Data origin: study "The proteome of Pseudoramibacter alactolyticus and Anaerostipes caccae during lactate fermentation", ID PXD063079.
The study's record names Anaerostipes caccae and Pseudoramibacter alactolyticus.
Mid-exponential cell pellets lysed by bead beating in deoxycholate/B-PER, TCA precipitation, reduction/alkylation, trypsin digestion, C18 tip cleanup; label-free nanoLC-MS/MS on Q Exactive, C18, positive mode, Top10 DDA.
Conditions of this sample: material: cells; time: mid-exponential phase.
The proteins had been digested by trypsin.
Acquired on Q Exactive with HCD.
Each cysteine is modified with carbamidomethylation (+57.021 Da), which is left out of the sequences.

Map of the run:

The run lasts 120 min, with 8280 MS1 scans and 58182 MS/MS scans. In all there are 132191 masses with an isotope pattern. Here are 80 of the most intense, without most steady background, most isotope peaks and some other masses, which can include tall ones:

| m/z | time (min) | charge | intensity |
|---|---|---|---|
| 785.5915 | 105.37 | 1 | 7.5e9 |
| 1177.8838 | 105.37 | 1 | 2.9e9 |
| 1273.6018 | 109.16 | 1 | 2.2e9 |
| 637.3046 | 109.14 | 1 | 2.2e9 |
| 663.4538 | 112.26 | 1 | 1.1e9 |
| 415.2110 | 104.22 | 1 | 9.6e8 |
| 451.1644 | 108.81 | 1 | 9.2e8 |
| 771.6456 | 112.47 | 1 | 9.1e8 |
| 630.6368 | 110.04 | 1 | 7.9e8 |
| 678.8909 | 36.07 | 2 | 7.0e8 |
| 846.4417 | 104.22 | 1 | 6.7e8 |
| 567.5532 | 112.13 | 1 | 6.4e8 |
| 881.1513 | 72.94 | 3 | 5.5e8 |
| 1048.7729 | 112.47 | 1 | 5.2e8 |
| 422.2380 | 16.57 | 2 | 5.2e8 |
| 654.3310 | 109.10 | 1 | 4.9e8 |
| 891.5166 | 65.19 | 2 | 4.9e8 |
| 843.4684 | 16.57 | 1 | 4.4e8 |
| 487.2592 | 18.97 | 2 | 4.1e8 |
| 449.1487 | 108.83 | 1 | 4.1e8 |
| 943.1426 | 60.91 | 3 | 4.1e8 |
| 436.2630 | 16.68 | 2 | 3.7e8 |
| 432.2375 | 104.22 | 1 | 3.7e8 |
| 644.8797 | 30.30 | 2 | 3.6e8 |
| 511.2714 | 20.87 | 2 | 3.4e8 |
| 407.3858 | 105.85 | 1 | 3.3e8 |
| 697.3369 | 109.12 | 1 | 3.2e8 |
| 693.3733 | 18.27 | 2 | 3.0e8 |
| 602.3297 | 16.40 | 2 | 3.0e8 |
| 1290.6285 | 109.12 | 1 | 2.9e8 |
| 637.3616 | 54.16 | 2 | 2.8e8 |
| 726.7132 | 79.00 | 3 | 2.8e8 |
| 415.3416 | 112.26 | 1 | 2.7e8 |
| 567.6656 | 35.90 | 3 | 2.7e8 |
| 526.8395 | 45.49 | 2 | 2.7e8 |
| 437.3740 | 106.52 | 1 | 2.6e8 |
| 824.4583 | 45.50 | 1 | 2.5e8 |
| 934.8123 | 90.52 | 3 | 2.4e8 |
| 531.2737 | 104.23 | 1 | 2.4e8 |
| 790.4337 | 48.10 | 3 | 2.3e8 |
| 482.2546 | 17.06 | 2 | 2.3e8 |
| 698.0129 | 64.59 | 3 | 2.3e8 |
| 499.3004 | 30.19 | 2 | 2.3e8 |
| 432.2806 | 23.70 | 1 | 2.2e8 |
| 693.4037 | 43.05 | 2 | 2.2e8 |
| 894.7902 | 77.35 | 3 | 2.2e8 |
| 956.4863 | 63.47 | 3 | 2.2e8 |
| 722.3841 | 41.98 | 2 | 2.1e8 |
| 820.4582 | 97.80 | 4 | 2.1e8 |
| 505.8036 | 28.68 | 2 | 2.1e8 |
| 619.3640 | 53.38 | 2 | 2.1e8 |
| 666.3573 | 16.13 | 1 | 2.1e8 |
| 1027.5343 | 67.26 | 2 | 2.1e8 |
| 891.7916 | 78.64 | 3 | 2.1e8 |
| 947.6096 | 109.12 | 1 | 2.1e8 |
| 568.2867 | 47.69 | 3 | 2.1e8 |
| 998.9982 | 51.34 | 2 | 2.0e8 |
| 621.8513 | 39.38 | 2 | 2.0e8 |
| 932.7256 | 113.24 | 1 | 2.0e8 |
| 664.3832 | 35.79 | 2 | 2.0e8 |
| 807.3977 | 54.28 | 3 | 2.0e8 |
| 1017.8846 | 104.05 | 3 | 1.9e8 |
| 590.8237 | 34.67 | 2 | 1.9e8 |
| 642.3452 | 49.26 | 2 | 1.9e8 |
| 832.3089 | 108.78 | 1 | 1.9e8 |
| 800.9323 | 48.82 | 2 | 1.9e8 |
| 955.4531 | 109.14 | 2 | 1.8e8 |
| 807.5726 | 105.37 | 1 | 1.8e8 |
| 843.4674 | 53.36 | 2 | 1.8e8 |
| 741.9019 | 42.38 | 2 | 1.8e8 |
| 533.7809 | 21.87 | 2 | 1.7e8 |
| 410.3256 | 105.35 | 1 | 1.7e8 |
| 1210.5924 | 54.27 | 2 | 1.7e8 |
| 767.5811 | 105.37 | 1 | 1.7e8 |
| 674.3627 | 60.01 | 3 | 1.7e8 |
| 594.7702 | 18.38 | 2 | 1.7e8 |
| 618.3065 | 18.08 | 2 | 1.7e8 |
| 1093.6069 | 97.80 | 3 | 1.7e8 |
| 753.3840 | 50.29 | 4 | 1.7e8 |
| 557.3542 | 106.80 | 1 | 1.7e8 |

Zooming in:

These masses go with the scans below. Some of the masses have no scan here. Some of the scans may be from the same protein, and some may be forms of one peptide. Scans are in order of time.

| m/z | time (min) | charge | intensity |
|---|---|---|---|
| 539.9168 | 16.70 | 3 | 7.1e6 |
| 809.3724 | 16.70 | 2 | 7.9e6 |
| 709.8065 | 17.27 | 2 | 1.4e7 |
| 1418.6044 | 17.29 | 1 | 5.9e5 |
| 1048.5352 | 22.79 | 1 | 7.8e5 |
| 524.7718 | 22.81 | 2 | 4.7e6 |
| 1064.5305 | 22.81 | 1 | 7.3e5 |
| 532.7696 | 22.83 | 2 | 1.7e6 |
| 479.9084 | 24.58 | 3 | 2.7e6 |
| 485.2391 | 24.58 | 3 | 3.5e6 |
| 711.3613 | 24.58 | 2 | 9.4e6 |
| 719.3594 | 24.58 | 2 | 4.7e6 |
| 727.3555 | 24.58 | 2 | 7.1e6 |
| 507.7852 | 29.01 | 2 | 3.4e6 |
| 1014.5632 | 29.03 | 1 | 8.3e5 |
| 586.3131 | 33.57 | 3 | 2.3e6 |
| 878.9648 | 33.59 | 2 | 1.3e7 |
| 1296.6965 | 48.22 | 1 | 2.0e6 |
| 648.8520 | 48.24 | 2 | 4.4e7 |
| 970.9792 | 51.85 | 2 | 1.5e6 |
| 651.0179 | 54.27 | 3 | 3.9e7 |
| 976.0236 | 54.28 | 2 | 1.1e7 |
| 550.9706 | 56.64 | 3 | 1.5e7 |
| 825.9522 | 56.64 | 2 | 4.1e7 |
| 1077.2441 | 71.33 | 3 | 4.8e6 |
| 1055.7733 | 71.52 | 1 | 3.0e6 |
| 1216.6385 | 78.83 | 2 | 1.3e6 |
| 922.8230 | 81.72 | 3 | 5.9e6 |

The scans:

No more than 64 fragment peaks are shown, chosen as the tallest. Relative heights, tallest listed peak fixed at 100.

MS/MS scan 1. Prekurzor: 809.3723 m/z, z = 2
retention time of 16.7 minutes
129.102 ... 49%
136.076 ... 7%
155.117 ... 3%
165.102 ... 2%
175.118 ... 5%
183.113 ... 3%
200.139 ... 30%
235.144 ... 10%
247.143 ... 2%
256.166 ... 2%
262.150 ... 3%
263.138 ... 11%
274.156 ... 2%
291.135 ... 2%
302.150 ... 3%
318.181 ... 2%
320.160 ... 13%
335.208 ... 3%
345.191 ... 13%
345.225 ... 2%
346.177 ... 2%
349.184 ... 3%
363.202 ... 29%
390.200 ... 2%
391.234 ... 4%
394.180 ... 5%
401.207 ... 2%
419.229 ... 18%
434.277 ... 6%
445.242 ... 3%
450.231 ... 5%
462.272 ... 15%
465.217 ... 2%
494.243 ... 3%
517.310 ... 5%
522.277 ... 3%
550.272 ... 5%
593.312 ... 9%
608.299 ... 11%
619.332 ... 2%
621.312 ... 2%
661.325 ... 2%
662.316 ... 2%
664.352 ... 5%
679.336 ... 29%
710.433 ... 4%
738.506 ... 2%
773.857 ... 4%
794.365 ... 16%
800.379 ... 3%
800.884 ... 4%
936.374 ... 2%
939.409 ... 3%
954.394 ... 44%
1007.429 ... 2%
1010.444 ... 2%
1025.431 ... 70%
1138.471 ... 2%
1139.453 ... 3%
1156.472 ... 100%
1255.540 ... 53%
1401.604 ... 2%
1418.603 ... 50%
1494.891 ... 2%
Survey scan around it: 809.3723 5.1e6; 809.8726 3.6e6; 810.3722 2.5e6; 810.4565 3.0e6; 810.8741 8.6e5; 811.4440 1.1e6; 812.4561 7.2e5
Likeliest peptide: AKYVMACDAGTTSSR [secure, 99%]
Ion assignments:
175.118	y1
262.150	y2
349.184	y3
450.231	y4
608.299	y6
679.336	y7
794.365	y8
954.394	y9
1025.431	y10
1156.472	y11
1255.540	y12
1418.603	y13
773.857	y14 2+
200.139	b2
363.202	b3
462.272	b4
593.312	b5
664.352	b6
939.409	b8
1010.444	b9
661.325	y7-H2O
662.316	y7-NH3
1007.429	y10-H2O
1138.471	y11-H2O
1139.453	y11-NH3
183.113	b2-NH3
345.191	b3-H2O
346.177	b3-NH3
445.242	b4-NH3
335.208	a3
434.277	a4
235.144	internal YV-CO
263.138	internal YV
391.234	internal KYV
394.180	internal YVM
465.217	internal YVMA
522.277	internal KYVM
136.076	imm Y

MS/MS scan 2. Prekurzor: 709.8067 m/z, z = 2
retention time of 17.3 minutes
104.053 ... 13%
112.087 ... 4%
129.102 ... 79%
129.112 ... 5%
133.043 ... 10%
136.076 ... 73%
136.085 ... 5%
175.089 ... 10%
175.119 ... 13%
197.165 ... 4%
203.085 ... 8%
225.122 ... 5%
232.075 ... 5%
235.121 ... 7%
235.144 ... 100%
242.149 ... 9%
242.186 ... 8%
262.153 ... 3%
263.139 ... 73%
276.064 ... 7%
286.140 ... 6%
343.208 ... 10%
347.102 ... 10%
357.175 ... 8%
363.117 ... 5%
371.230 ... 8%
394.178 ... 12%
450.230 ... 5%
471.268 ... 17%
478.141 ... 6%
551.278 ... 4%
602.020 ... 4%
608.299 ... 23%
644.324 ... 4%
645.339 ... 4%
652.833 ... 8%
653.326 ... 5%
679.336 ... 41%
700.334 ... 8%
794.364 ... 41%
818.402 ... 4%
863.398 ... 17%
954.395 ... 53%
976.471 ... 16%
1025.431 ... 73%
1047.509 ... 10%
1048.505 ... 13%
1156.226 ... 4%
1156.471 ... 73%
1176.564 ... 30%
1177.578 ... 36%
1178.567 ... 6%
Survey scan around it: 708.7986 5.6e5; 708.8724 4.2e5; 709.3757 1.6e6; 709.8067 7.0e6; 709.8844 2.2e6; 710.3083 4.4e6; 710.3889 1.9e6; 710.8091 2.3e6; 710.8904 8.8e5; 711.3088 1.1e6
Relative to scan 1, this peptide measures about 199.13 Da lighter. Recurring here: scan 1's y2, y4, y6, y7, y8, y9, y10 and y11. Shifted by that mass: that scan's b4 to 263.139 (b2 here), b5 to 394.178 (b3 here).
Likeliest peptide: YVMACDAGTTSSR [secure, 99%]
Ion assignments:
175.119	y1
262.153	y2
450.230	y4
551.278	y5
608.299	y6
679.336	y7
794.364	y8
954.395	y9
1025.431	y10
1156.471	y11
263.139	b2
394.178	b3
235.144	a2
175.089	internal MA-CO
203.085	internal MA
232.075	internal AC
276.064	internal CD
347.102	internal ACD
363.117	internal MAC
478.141	internal MACD
104.053	imm M
112.087	imm R-NH3
129.112	imm R
133.043	imm C(cam)
136.076	imm Y

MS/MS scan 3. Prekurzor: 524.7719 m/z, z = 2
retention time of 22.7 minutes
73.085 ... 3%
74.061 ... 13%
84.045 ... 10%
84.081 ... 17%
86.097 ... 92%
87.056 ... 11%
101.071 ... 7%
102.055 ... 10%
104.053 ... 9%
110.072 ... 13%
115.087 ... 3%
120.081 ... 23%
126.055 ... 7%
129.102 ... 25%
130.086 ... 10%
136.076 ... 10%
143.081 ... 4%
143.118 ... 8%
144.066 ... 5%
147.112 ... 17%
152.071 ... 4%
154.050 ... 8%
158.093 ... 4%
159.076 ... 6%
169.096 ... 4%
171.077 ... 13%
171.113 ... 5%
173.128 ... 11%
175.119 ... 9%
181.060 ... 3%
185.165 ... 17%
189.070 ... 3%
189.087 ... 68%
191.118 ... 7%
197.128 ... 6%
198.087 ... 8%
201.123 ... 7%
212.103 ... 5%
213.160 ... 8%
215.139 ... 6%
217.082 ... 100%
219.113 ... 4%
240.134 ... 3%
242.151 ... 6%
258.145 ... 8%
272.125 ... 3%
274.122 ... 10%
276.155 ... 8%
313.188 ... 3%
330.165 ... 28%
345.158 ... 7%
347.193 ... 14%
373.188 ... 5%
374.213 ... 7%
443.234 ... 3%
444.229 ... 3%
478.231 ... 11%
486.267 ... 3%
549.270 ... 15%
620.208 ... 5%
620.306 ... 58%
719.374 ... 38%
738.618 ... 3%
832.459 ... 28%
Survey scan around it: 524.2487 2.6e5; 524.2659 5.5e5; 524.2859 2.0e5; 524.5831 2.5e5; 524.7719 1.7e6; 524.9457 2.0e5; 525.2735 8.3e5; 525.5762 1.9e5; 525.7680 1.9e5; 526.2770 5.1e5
Likeliest peptide: SELVAAMAEK [secure, 99%]
Ion assignments:
147.112	y1
276.155	y2
347.193	y3
478.231	y4
549.270	y5
620.306	y6
719.374	y7
832.459	y8
217.082	b2
330.165	b3
129.102	y1-H2O
130.086	y1-NH3
258.145	y2-H2O
189.087	a2
115.087	internal AA-CO
143.081	internal AA
143.118	internal VA-CO
171.113	internal VA
185.165	internal LV-CO
213.160	internal LV
242.151	internal VAA
274.122	internal AAM
345.158	internal AAMA
373.188	internal VAAM
84.045	imm E-H2O
84.081	imm K-NH3
86.097	imm L/I
102.055	imm E
104.053	imm M

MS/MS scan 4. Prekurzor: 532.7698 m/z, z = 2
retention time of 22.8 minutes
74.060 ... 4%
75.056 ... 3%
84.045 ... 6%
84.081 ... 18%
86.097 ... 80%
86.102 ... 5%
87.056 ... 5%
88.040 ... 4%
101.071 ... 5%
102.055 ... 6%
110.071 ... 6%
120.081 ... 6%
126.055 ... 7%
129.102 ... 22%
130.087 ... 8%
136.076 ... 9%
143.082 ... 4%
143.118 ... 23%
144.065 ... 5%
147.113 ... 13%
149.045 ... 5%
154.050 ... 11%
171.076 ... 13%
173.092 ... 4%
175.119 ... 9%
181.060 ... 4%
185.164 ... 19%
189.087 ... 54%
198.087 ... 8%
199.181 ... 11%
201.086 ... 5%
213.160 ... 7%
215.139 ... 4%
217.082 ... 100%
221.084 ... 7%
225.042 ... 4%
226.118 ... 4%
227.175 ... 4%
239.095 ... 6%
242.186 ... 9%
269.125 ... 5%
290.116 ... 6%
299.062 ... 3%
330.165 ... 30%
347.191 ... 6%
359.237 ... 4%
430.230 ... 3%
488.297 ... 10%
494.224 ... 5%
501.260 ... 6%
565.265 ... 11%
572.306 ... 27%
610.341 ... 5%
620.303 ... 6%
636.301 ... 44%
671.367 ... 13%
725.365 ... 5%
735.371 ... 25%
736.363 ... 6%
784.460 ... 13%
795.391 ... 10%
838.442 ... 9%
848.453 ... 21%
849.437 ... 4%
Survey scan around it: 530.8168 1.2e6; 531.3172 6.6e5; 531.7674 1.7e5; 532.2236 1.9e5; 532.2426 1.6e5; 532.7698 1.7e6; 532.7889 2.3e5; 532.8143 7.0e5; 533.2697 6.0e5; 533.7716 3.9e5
Relative to scan 3, the neutral mass is about 16.00 Da heavier. Recurring here: that scan's b2, b3, y1 and y3. Shifted by that mass: scan 3's y4 to 494.224, y5 to 565.265, y6 to 636.301, y7 to 735.371, y8 to 848.453.
Likeliest peptide: SELVAAM(+15.99)AEK [secure, 99%]
Ion assignments:
147.113	y1
347.191	y3
494.224	y4
565.265	y5
636.301	y6
735.371	y7
848.453	y8
217.082	b2
330.165	b3
129.102	y1-H2O
130.087	y1-NH3
430.230	y4-CH4SO
572.306	y6-CH4SO
671.367	y7-CH4SO
189.087	a2
143.082	internal AA
173.092	internal AE-CO
185.164	internal LV-CO
201.086	internal AE
213.160	internal LV
290.116	internal AAM(+15.99)
84.045	imm E-H2O
84.081	imm K-NH3
86.097	imm L/I
102.055	imm E

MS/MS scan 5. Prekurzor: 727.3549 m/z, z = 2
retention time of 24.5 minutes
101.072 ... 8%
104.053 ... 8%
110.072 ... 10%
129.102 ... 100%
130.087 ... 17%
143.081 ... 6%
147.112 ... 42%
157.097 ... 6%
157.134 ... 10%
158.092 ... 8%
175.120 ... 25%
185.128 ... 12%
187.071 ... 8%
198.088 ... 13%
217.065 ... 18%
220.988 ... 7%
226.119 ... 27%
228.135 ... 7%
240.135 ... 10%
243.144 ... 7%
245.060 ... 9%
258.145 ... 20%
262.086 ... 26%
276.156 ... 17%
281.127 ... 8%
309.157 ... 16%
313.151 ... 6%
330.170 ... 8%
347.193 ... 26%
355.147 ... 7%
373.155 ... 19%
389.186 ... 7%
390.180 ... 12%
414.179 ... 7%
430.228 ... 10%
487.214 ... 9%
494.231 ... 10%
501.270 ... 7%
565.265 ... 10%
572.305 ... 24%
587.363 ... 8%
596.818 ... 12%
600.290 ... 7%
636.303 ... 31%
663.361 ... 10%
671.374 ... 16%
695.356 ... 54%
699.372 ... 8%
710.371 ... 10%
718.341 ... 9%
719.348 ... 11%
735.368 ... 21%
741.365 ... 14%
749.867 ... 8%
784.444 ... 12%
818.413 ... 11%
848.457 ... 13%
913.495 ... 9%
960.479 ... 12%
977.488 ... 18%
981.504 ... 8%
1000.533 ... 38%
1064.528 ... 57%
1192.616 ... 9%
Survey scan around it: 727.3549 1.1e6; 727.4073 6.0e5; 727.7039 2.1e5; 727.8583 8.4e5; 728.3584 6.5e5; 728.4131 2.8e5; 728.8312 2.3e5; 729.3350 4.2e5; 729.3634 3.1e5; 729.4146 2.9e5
Compared with scan 4, this peptide measures about 389.17 Da heavier. Recurring here: scan 4's y1, y3, y4, y5, y6, y7 and y8. Moved by the same mass: scan 4's b3 to 719.348 (b6 here).
Likeliest peptide: M(+15.99)NKSELVAAM(+15.99)AEK [secure, 99%]
Ion assignments:
147.112	y1
276.156	y2
347.193	y3
494.231	y4
565.265	y5
636.303	y6
735.368	y7
848.457	y8
977.488	y9
1064.528	y10
1192.616	y11
596.818	y11 2+
262.086	b2
390.180	b3
719.348	b6
818.413	b7
960.479	b9
129.102	y1-H2O
130.087	y1-NH3
258.145	y2-H2O
330.170	y3-NH3
430.228	y4-CH4SO
501.270	y5-CH4SO
572.305	y6-CH4SO
671.374	y7-CH4SO
913.495	y9-CH4SO
1000.533	y10-CH4SO
198.088	b2-CH4SO
245.060	b2-NH3
373.155	b3-NH3
695.356	precursor-CH4SO 2+
718.341	precursor-H2O 2+
143.081	internal AA
243.144	internal NK
389.186	internal VAAM(+15.99)
104.053	imm M

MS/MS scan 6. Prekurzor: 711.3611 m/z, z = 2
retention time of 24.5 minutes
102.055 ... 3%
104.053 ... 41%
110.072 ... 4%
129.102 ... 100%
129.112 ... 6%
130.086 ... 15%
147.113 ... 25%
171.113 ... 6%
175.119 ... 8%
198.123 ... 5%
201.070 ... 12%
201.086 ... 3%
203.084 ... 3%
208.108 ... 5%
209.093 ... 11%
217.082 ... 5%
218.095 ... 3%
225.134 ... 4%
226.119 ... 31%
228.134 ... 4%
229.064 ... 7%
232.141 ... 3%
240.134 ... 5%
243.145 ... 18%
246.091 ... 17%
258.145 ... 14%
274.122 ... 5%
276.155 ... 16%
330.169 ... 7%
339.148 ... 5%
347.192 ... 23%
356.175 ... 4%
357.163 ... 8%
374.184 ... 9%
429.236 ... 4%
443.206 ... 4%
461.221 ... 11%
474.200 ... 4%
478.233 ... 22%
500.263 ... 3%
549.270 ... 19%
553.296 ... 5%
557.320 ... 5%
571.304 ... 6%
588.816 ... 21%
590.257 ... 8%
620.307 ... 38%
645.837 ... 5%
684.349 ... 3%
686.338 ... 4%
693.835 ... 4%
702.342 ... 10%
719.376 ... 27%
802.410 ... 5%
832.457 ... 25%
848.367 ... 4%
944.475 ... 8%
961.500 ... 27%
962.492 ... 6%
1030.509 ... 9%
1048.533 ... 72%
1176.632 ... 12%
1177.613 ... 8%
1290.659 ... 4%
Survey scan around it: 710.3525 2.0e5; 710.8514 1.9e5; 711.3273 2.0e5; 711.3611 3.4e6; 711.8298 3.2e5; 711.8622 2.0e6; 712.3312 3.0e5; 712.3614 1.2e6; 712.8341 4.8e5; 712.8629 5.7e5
Relative to scan 5, the neutral mass is about 31.99 Da lighter. Recurring here: that scan's y1, y2 and y3.
Likeliest peptide: MNKSELVAAMAEK [secure, 99%]
Ion assignments:
147.113	y1
276.155	y2
347.192	y3
478.233	y4
549.270	y5
620.307	y6
719.376	y7
832.457	y8
961.500	y9
1048.533	y10
1176.632	y11
588.816	y11 2+
1290.659	y12
645.837	y12 2+
246.091	b2
374.184	b3
461.221	b4
590.257	b5
802.410	b7
944.475	b9
129.102	y1-H2O
130.086	y1-NH3
258.145	y2-H2O
330.169	y3-NH3
229.064	b2-NH3
356.175	b3-H2O
443.206	b4-H2O
218.095	a2
171.113	internal VA
201.086	internal AE
203.084	internal AM
217.082	internal SE
243.145	internal NK
274.122	internal AAM
429.236	internal SELV
102.055	imm E
104.053	imm M

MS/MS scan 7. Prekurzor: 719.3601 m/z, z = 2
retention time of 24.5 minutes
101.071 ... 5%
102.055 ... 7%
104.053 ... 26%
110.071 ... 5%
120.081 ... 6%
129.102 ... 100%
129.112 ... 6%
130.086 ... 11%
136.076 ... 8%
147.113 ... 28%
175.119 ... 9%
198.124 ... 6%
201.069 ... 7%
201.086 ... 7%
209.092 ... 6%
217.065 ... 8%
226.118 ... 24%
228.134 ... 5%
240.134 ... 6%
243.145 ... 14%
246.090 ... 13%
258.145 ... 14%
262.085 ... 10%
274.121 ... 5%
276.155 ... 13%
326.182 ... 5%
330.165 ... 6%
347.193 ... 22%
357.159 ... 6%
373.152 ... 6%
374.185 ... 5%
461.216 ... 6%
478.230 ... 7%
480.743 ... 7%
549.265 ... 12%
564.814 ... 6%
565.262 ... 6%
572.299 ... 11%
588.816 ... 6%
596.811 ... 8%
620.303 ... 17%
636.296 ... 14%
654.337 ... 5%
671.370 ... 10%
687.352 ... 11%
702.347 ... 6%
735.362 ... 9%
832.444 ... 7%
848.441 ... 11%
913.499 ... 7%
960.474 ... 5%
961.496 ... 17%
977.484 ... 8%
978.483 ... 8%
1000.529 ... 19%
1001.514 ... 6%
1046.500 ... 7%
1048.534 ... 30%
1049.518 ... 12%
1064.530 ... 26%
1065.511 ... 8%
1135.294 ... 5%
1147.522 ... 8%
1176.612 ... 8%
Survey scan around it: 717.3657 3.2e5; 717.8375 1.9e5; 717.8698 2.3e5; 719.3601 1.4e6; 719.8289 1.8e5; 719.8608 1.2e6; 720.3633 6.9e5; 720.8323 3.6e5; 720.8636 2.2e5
Relative to scan 5, the neutral mass is about 15.99 Da lighter. The peaks in common include scan 5's b2, b9, y1, y2 and y3. Moved by the same mass: that scan's y4 to 478.230, y5 to 549.265, y6 to 620.303, y9 to 961.496, y10 to 1048.534.
Likeliest peptide: M(+15.99)NKSELVAAMAEK [probable, 85%]; or MNKSELVAAM(+15.99)AEK [outside chance, 15%]
Ion assignments for the first candidate:
147.113	y1
276.155	y2
347.193	y3
478.230	y4
549.265	y5
620.303	y6
832.444	y8
961.496	y9
1048.534	y10
1176.612	y11
588.816	y11 2+
262.085	b2
960.474	b9
480.743	b9 2+
129.102	y1-H2O
130.086	y1-NH3
258.145	y2-H2O
330.165	y3-NH3
702.347	y7-NH3
326.182	b3-CH4SO
373.152	b3-NH3
687.352	precursor-CH4SO 2+
274.121	internal AAM
102.055	imm E
104.053	imm M

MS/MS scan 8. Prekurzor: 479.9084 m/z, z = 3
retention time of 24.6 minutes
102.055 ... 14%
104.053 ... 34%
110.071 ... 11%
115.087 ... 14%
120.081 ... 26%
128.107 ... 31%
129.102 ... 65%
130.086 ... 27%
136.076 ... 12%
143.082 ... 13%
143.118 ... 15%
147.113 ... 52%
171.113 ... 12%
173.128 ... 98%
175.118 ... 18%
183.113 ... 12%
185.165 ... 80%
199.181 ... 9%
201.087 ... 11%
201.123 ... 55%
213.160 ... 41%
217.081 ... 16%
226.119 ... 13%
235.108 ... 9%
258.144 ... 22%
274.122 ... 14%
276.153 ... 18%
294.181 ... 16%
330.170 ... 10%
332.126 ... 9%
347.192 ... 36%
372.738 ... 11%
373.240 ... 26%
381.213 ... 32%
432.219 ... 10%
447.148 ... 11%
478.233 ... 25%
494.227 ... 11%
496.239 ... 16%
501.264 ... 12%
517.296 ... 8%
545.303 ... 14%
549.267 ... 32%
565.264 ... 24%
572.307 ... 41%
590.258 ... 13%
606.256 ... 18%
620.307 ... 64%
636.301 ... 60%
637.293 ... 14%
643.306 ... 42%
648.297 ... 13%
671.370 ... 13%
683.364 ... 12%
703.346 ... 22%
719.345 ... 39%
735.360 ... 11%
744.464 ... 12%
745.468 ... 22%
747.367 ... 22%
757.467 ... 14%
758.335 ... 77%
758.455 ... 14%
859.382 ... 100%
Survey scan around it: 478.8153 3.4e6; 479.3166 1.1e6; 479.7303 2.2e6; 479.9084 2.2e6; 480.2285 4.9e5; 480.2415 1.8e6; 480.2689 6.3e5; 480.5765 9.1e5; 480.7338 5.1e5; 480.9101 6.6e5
Same neutral mass as scan 7, in a different charge state and at about the same time. A modification may sit on another residue here, which would move the fragments between the two sites. The peaks in common include that scan's y1, y2 and y3.
Likeliest peptide: MNKSELVAAM(+15.99)AEK [probable, 90%]; or M(+15.99)NKSELVAAMAEK [outside chance, 5%]
Ion assignments for the first candidate:
147.113	y1
276.153	y2
347.192	y3
494.227	y4
565.264	y5
636.301	y6
735.360	y7
590.258	b5
703.346	b6
129.102	y1-H2O
130.086	y1-NH3
258.144	y2-H2O
330.170	y3-NH3
501.264	y5-CH4SO
671.370	y7-CH4SO
637.293	b12-H2O 2+
102.055	imm E
104.053	imm M

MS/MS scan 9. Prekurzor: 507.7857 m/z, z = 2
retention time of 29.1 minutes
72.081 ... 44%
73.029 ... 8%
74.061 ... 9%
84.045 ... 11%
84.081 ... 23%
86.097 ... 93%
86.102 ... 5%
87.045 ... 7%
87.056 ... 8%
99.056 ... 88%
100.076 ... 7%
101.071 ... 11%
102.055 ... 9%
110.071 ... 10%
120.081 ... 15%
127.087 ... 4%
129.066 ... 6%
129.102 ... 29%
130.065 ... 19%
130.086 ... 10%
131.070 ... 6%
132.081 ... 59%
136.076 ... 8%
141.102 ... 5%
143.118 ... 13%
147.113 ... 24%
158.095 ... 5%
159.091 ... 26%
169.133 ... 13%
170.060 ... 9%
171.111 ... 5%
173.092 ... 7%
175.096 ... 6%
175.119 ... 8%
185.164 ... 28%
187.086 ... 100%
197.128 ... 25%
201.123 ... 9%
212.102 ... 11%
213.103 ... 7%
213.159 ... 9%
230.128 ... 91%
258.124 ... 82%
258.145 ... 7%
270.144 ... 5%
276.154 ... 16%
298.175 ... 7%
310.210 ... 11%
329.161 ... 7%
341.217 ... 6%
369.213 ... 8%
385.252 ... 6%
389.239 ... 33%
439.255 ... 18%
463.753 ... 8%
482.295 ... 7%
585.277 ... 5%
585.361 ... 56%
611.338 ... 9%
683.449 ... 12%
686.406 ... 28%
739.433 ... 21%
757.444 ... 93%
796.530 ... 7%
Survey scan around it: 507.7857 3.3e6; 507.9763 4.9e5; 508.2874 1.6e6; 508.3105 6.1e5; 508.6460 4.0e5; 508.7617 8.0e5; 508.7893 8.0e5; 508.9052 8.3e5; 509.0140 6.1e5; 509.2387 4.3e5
Likeliest peptide: AWATPVLEK [secure, 99%]
Ion assignments:
147.113	y1
276.154	y2
389.239	y3
585.361	y5
686.406	y6
757.444	y7
258.124	b2
329.161	b3
129.102	y1-H2O
130.086	y1-NH3
258.145	y2-H2O
739.433	y7-H2O
463.753	y8-NH3 2+
230.128	a2
169.133	internal PV-CO
173.092	internal AT
185.164	internal VL-CO
197.128	internal PV
213.159	internal VL
270.144	internal ATP
298.175	internal TPV
310.210	internal PVL
369.213	internal ATPV
439.255	internal PVLE
72.081	imm V
74.061	imm T
84.045	imm E-H2O
84.081	imm K-NH3
86.097	imm L/I
102.055	imm E
159.091	imm W

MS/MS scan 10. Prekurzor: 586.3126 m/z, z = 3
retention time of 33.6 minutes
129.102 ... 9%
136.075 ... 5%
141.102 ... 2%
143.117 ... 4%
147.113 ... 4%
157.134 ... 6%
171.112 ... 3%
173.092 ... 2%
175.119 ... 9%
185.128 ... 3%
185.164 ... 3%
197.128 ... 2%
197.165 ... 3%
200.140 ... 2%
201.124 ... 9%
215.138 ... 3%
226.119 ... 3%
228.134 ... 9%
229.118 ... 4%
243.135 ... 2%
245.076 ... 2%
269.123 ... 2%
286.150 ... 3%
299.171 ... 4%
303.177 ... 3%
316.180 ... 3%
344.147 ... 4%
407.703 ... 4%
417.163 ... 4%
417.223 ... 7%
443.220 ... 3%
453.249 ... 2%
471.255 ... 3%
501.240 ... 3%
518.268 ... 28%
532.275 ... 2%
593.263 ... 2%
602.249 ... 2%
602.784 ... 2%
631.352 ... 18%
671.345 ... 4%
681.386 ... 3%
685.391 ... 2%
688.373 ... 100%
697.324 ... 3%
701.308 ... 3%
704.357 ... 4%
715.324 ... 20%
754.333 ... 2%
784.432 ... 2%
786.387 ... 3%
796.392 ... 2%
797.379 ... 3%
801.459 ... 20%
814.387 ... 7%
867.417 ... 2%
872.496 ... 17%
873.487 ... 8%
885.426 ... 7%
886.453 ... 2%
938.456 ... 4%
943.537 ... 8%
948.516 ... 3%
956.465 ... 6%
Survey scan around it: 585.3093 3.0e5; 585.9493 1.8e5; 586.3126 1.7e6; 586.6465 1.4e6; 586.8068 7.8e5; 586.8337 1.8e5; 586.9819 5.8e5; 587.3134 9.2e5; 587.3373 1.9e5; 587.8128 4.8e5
Likeliest peptide: INATAEDVAAIGITNQR [secure, 99%]
Ion assignments:
175.119	y1
303.177	y2
417.223	y3
518.268	y4
631.352	y5
316.180	y5 2+
688.373	y6
801.459	y7
872.496	y8
943.537	y9
228.134	b2
299.171	b3
471.255	b5
715.324	b7
814.387	b8
885.426	b9
956.465	b10
286.150	y2-NH3
501.240	y4-NH3
671.345	y6-NH3
784.432	y7-NH3
453.249	b5-H2O
796.392	b8-H2O
867.417	b9-H2O
938.456	b10-H2O
200.140	a2
143.117	internal VA-CO
157.134	internal AI-CO
171.112	internal VA
173.092	internal AT
185.128	internal AI
197.128	internal IT-H2O
215.138	internal IT
245.076	internal ED
344.147	internal EDV
417.163	internal TAED

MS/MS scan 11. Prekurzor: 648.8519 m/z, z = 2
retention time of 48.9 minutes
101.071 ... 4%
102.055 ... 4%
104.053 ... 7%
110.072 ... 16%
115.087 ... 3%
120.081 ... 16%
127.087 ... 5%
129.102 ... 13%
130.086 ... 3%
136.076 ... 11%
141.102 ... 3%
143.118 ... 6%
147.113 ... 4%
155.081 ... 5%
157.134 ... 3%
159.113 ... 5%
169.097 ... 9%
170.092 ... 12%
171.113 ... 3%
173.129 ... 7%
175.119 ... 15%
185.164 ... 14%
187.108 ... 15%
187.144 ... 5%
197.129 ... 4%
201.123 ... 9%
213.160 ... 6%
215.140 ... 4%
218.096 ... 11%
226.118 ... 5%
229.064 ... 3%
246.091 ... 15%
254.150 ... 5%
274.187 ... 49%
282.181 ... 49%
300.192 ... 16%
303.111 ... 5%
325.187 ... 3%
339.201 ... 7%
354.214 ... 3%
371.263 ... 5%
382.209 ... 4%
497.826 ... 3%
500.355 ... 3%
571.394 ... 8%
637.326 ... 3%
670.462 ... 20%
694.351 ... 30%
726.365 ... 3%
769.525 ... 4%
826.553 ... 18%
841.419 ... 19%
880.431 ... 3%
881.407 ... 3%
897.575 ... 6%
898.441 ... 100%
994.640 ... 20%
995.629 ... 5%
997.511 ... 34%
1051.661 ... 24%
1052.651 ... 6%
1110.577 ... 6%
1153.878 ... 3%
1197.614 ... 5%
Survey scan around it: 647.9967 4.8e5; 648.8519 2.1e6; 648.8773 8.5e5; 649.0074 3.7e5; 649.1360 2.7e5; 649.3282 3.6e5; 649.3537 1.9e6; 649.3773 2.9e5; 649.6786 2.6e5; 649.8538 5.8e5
Likeliest peptide: VSLVGFGTFDVR [secure, 99%]
Ion assignments:
175.119	y1
274.187	y2
637.326	y5
694.351	y6
841.419	y7
898.441	y8
997.511	y9
1197.614	y11
187.108	b2
300.192	b3
880.431	y8-H2O
881.407	y8-NH3
169.097	b2-H2O
282.181	b3-H2O
159.113	a2
173.129	internal SL-CO
185.164	internal LV-CO
201.123	internal SL
213.160	internal LV
120.081	imm F

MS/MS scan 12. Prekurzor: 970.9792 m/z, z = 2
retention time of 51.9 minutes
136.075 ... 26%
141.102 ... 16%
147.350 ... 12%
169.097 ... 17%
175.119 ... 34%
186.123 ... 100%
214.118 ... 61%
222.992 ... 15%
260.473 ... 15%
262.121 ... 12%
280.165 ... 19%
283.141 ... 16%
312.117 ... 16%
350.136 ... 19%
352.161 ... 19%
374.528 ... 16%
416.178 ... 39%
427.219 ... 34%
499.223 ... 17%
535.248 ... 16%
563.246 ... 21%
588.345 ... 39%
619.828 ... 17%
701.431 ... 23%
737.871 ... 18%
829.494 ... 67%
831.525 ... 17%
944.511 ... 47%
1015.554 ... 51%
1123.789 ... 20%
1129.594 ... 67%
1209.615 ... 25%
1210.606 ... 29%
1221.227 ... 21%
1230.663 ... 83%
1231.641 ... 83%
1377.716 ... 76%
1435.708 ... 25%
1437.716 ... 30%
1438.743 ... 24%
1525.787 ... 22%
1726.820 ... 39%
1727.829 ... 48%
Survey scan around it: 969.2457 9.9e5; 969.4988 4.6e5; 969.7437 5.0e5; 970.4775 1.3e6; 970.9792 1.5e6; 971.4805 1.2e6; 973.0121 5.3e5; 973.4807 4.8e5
Likeliest peptide: NVSDFFTNADQITNVVR as its M+1 isotope [secure, 99%]
Ion assignments:
175.119	y1
588.345	y5
701.431	y6
829.494	y7
944.511	y8
1015.554	y9
1129.594	y10
1230.663	y11
1377.716	y12
1726.820	y15
214.118	b2
416.178	b4
563.246	b5
283.141	b3-H2O
186.123	a2
535.248	a5
350.136	internal SDF
1727.829	y15 M+1

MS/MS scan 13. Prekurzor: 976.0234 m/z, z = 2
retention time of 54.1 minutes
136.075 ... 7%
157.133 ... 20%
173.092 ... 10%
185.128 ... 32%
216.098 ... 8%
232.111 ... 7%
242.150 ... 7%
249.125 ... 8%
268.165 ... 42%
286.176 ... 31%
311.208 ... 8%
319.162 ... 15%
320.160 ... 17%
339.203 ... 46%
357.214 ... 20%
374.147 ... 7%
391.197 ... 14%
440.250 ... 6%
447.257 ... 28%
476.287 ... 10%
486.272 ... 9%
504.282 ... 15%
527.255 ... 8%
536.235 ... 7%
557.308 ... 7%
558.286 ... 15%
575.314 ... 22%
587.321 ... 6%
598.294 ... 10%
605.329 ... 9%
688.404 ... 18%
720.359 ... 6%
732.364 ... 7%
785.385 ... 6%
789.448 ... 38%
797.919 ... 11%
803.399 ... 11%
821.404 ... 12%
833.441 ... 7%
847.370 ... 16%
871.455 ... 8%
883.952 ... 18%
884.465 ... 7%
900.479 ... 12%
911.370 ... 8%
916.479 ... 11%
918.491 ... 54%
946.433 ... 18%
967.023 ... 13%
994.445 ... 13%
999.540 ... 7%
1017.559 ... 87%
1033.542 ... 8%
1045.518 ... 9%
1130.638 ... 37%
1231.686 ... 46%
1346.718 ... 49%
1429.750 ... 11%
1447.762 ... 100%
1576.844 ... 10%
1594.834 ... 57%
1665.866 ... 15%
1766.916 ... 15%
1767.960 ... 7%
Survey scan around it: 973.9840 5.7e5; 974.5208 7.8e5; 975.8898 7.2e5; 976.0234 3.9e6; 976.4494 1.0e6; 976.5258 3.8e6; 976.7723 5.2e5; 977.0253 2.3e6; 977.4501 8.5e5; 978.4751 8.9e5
Likeliest peptide: ALTAFTDTIVETLQKGDK [secure, 99%]
Ion assignments:
319.162	y3
447.257	y4
575.314	y5
688.404	y6
789.448	y7
918.491	y8
1017.559	y9
1130.638	y10
1231.686	y11
1346.718	y12
1447.762	y13
1594.834	y14
797.919	y14 2+
1665.866	y15
833.441	y15 2+
1766.916	y16
185.128	b2
286.176	b3
357.214	b4
504.282	b5
605.329	b6
720.359	b7
821.404	b8
557.308	y5-H2O
558.286	y5-NH3
900.479	y8-H2O
999.540	y9-H2O
1429.750	y13-H2O
268.165	b3-H2O
339.203	b4-H2O
486.272	b5-H2O
587.321	b6-H2O
803.399	b8-H2O
916.479	b9-H2O
157.133	a2
476.287	a5
967.023	precursor-H2O 2+
173.092	internal TA
242.150	internal LQ
249.125	internal FT
320.160	internal TAF

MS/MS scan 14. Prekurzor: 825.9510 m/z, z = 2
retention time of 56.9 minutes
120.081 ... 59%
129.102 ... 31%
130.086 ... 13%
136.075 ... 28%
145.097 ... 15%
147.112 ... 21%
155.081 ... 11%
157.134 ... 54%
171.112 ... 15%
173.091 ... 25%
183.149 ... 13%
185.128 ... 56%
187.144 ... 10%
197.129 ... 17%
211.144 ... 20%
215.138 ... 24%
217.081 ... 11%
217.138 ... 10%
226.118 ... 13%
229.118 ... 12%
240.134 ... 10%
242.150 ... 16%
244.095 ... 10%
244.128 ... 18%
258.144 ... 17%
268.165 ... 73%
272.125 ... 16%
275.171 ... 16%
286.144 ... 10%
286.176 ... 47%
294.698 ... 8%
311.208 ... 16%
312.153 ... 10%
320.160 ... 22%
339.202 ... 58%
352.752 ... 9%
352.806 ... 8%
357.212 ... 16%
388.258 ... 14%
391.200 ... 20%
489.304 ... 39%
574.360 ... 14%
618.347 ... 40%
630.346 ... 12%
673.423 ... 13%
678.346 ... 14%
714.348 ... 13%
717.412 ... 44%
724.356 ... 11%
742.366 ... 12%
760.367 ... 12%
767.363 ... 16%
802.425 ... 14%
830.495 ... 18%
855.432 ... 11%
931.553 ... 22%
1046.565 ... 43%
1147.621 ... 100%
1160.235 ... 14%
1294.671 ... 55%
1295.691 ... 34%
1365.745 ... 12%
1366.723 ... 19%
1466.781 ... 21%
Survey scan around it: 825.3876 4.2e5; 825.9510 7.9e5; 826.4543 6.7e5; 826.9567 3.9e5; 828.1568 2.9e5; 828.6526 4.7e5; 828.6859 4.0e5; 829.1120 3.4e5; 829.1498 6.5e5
Against scan 13, the neutral mass is about 300.14 Da lighter. Recurring here: that scan's b2, b3 and b4. Shifted by that mass: that scan's y4 to 147.112 (y1 here), y5 to 275.171 (y2 here), y6 to 388.258 (y3 here), y7 to 489.304 (y4 here), y8 to 618.347 (y5 here).
Likeliest peptide: ALTAFTDTIVETLQK [secure, 99%]
Ion assignments:
147.112	y1
275.171	y2
388.258	y3
489.304	y4
618.347	y5
717.412	y6
830.495	y7
931.553	y8
1046.565	y9
1147.621	y10
1294.671	y11
1365.745	y12
1466.781	y13
185.128	b2
286.176	b3
357.212	b4
129.102	y1-H2O
130.086	y1-NH3
258.144	y2-NH3
268.165	b3-H2O
339.202	b4-H2O
157.134	a2
145.097	internal TA-CO
155.081	internal TA-H2O
173.091	internal TA
187.144	internal LT-CO
197.129	internal LT-H2O
215.138	internal LT
217.081	internal TD
229.118	internal VE
242.150	internal LQ
320.160	internal TAF
120.081	imm F

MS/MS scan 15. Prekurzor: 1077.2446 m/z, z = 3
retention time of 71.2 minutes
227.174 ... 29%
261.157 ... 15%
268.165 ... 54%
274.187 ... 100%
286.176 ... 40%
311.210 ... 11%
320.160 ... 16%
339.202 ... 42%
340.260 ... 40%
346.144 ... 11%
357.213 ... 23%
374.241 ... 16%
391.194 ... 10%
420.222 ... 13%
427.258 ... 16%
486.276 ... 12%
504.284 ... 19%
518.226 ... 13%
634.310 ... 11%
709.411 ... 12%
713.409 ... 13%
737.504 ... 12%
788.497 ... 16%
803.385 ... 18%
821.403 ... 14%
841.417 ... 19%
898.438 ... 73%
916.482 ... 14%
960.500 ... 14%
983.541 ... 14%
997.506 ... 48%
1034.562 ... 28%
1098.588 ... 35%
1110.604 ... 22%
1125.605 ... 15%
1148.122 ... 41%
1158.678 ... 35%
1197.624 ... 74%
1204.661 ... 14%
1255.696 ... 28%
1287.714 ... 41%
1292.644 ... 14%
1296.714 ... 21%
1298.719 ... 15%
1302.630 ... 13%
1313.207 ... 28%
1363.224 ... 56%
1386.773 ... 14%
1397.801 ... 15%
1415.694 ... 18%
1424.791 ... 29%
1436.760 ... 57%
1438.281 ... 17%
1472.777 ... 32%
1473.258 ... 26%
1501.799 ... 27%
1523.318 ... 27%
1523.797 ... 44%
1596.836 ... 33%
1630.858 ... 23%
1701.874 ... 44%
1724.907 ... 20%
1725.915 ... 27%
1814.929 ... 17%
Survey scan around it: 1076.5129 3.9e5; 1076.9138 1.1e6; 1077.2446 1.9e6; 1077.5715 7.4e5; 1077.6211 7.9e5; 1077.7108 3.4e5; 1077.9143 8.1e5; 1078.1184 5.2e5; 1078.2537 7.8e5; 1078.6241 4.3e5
Likeliest peptide: ALTAFTDTIVETLQKGDKVSLVGFGTFDVR as its M+1 isotope [secure, 99%]
Ion assignments:
274.187	y2
841.417	y7
898.438	y8
997.506	y9
1110.604	y10
1197.624	y11
1424.791	y13
1596.836	y15
983.541	y18 2+
1098.588	y20 2+
1148.122	y21 2+
1204.661	y22 2+
1363.224	y25 2+
1436.760	y26 2+
286.176	b3
357.213	b4
504.284	b5
821.403	b8
268.165	b3-H2O
339.202	b4-H2O
486.276	b5-H2O
803.385	b8-H2O
916.482	b9-H2O
320.160	internal TAF

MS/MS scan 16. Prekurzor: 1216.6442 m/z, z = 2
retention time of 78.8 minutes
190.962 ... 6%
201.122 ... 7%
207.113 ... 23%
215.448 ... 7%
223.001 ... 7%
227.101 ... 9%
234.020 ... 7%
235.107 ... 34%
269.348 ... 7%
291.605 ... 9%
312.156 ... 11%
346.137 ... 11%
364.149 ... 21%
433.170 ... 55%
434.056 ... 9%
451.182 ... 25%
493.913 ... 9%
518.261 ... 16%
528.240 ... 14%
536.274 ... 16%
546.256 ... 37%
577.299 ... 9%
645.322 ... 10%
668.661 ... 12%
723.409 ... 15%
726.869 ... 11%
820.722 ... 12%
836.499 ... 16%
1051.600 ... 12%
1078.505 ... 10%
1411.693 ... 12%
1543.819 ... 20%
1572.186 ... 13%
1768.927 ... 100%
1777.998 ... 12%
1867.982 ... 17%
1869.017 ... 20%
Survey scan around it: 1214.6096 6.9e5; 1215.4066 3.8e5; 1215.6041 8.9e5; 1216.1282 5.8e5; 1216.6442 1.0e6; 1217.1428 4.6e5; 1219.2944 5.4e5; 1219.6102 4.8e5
Likeliest peptide: SFESIVPEYTIDTILSNYIVK as its M+1 isotope [probable, 90%]
Ion assignments:
723.409	y6
836.499	y7
1768.927	y15
1867.982	y16
235.107	b2
364.149	b3
451.182	b4
346.137	b3-H2O
433.170	b4-H2O
546.256	b5-H2O
645.322	b6-H2O
207.113	a2
201.122	internal SI
227.101	internal PE

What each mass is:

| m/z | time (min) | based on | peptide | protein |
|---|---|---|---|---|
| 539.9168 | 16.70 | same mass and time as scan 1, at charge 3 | AKYVMACDAGTTSSR | glpK |
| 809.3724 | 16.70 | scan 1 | AKYVMACDAGTTSSR | glpK |
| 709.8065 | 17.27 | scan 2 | YVMACDAGTTSSR | glpK |
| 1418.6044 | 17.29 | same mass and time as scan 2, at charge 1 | YVMACDAGTTSSR | glpK |
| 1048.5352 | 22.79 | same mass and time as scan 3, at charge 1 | SELVAAMAEK | hup |
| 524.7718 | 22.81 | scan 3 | SELVAAMAEK | hup |
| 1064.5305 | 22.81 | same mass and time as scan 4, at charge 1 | SELVAAM(+15.99)AEK | hup |
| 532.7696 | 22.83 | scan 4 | SELVAAM(+15.99)AEK | hup |
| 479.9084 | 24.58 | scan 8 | MNKSELVAAM(+15.99)AEK (site uncertain) | hup |
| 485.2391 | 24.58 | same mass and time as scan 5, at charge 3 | M(+15.99)NKSELVAAM(+15.99)AEK | hup |
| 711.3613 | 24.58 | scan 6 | MNKSELVAAMAEK | hup |
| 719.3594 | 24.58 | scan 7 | M(+15.99)NKSELVAAMAEK (site uncertain) | hup |
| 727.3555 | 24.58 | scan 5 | M(+15.99)NKSELVAAM(+15.99)AEK | hup |
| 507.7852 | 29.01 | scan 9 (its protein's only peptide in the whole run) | AWATPVLEK | cbiN (rests on one peptide) |
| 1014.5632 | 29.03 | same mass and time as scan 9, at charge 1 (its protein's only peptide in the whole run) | AWATPVLEK | cbiN (rests on one peptide) |
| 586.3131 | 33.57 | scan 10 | INATAEDVAAIGITNQR | glpK |
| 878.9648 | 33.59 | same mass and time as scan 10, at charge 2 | INATAEDVAAIGITNQR | glpK |
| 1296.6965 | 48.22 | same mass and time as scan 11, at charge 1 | VSLVGFGTFDVR | hup |
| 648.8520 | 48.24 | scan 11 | VSLVGFGTFDVR | hup |
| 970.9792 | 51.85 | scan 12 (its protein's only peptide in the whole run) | NVSDFFTNADQITNVVR as its M+1 isotope | Uncharacterized protein (E6MEY7) (rests on one peptide) |
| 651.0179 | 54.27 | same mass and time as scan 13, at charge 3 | ALTAFTDTIVETLQKGDK | hup |
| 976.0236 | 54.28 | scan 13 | ALTAFTDTIVETLQKGDK | hup |
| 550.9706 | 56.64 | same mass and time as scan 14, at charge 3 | ALTAFTDTIVETLQK | hup |
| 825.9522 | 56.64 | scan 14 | ALTAFTDTIVETLQK | hup |
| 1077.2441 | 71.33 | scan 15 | ALTAFTDTIVETLQKGDKVSLVGFGTFDVR as its M+1 isotope | hup |
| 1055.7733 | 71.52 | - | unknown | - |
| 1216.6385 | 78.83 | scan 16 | SFESIVPEYTIDTILSNYIVK as its M+1 isotope | ftsH |
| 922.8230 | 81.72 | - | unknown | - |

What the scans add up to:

- Scans 1, 2 and 10: 3 peptides of Glycerol kinase (glpK, E6MJW5). These scans cover residues 2-16 and 66-82 of its 502 residues.
- Scans 3, 4, 5, 6, 7, 8, 11, 13, 14 and 15: 6 peptides of DNA-binding protein HU (hup, E6MGM2). These scans cover residues 1-13 and 24-53 of its 91 residues.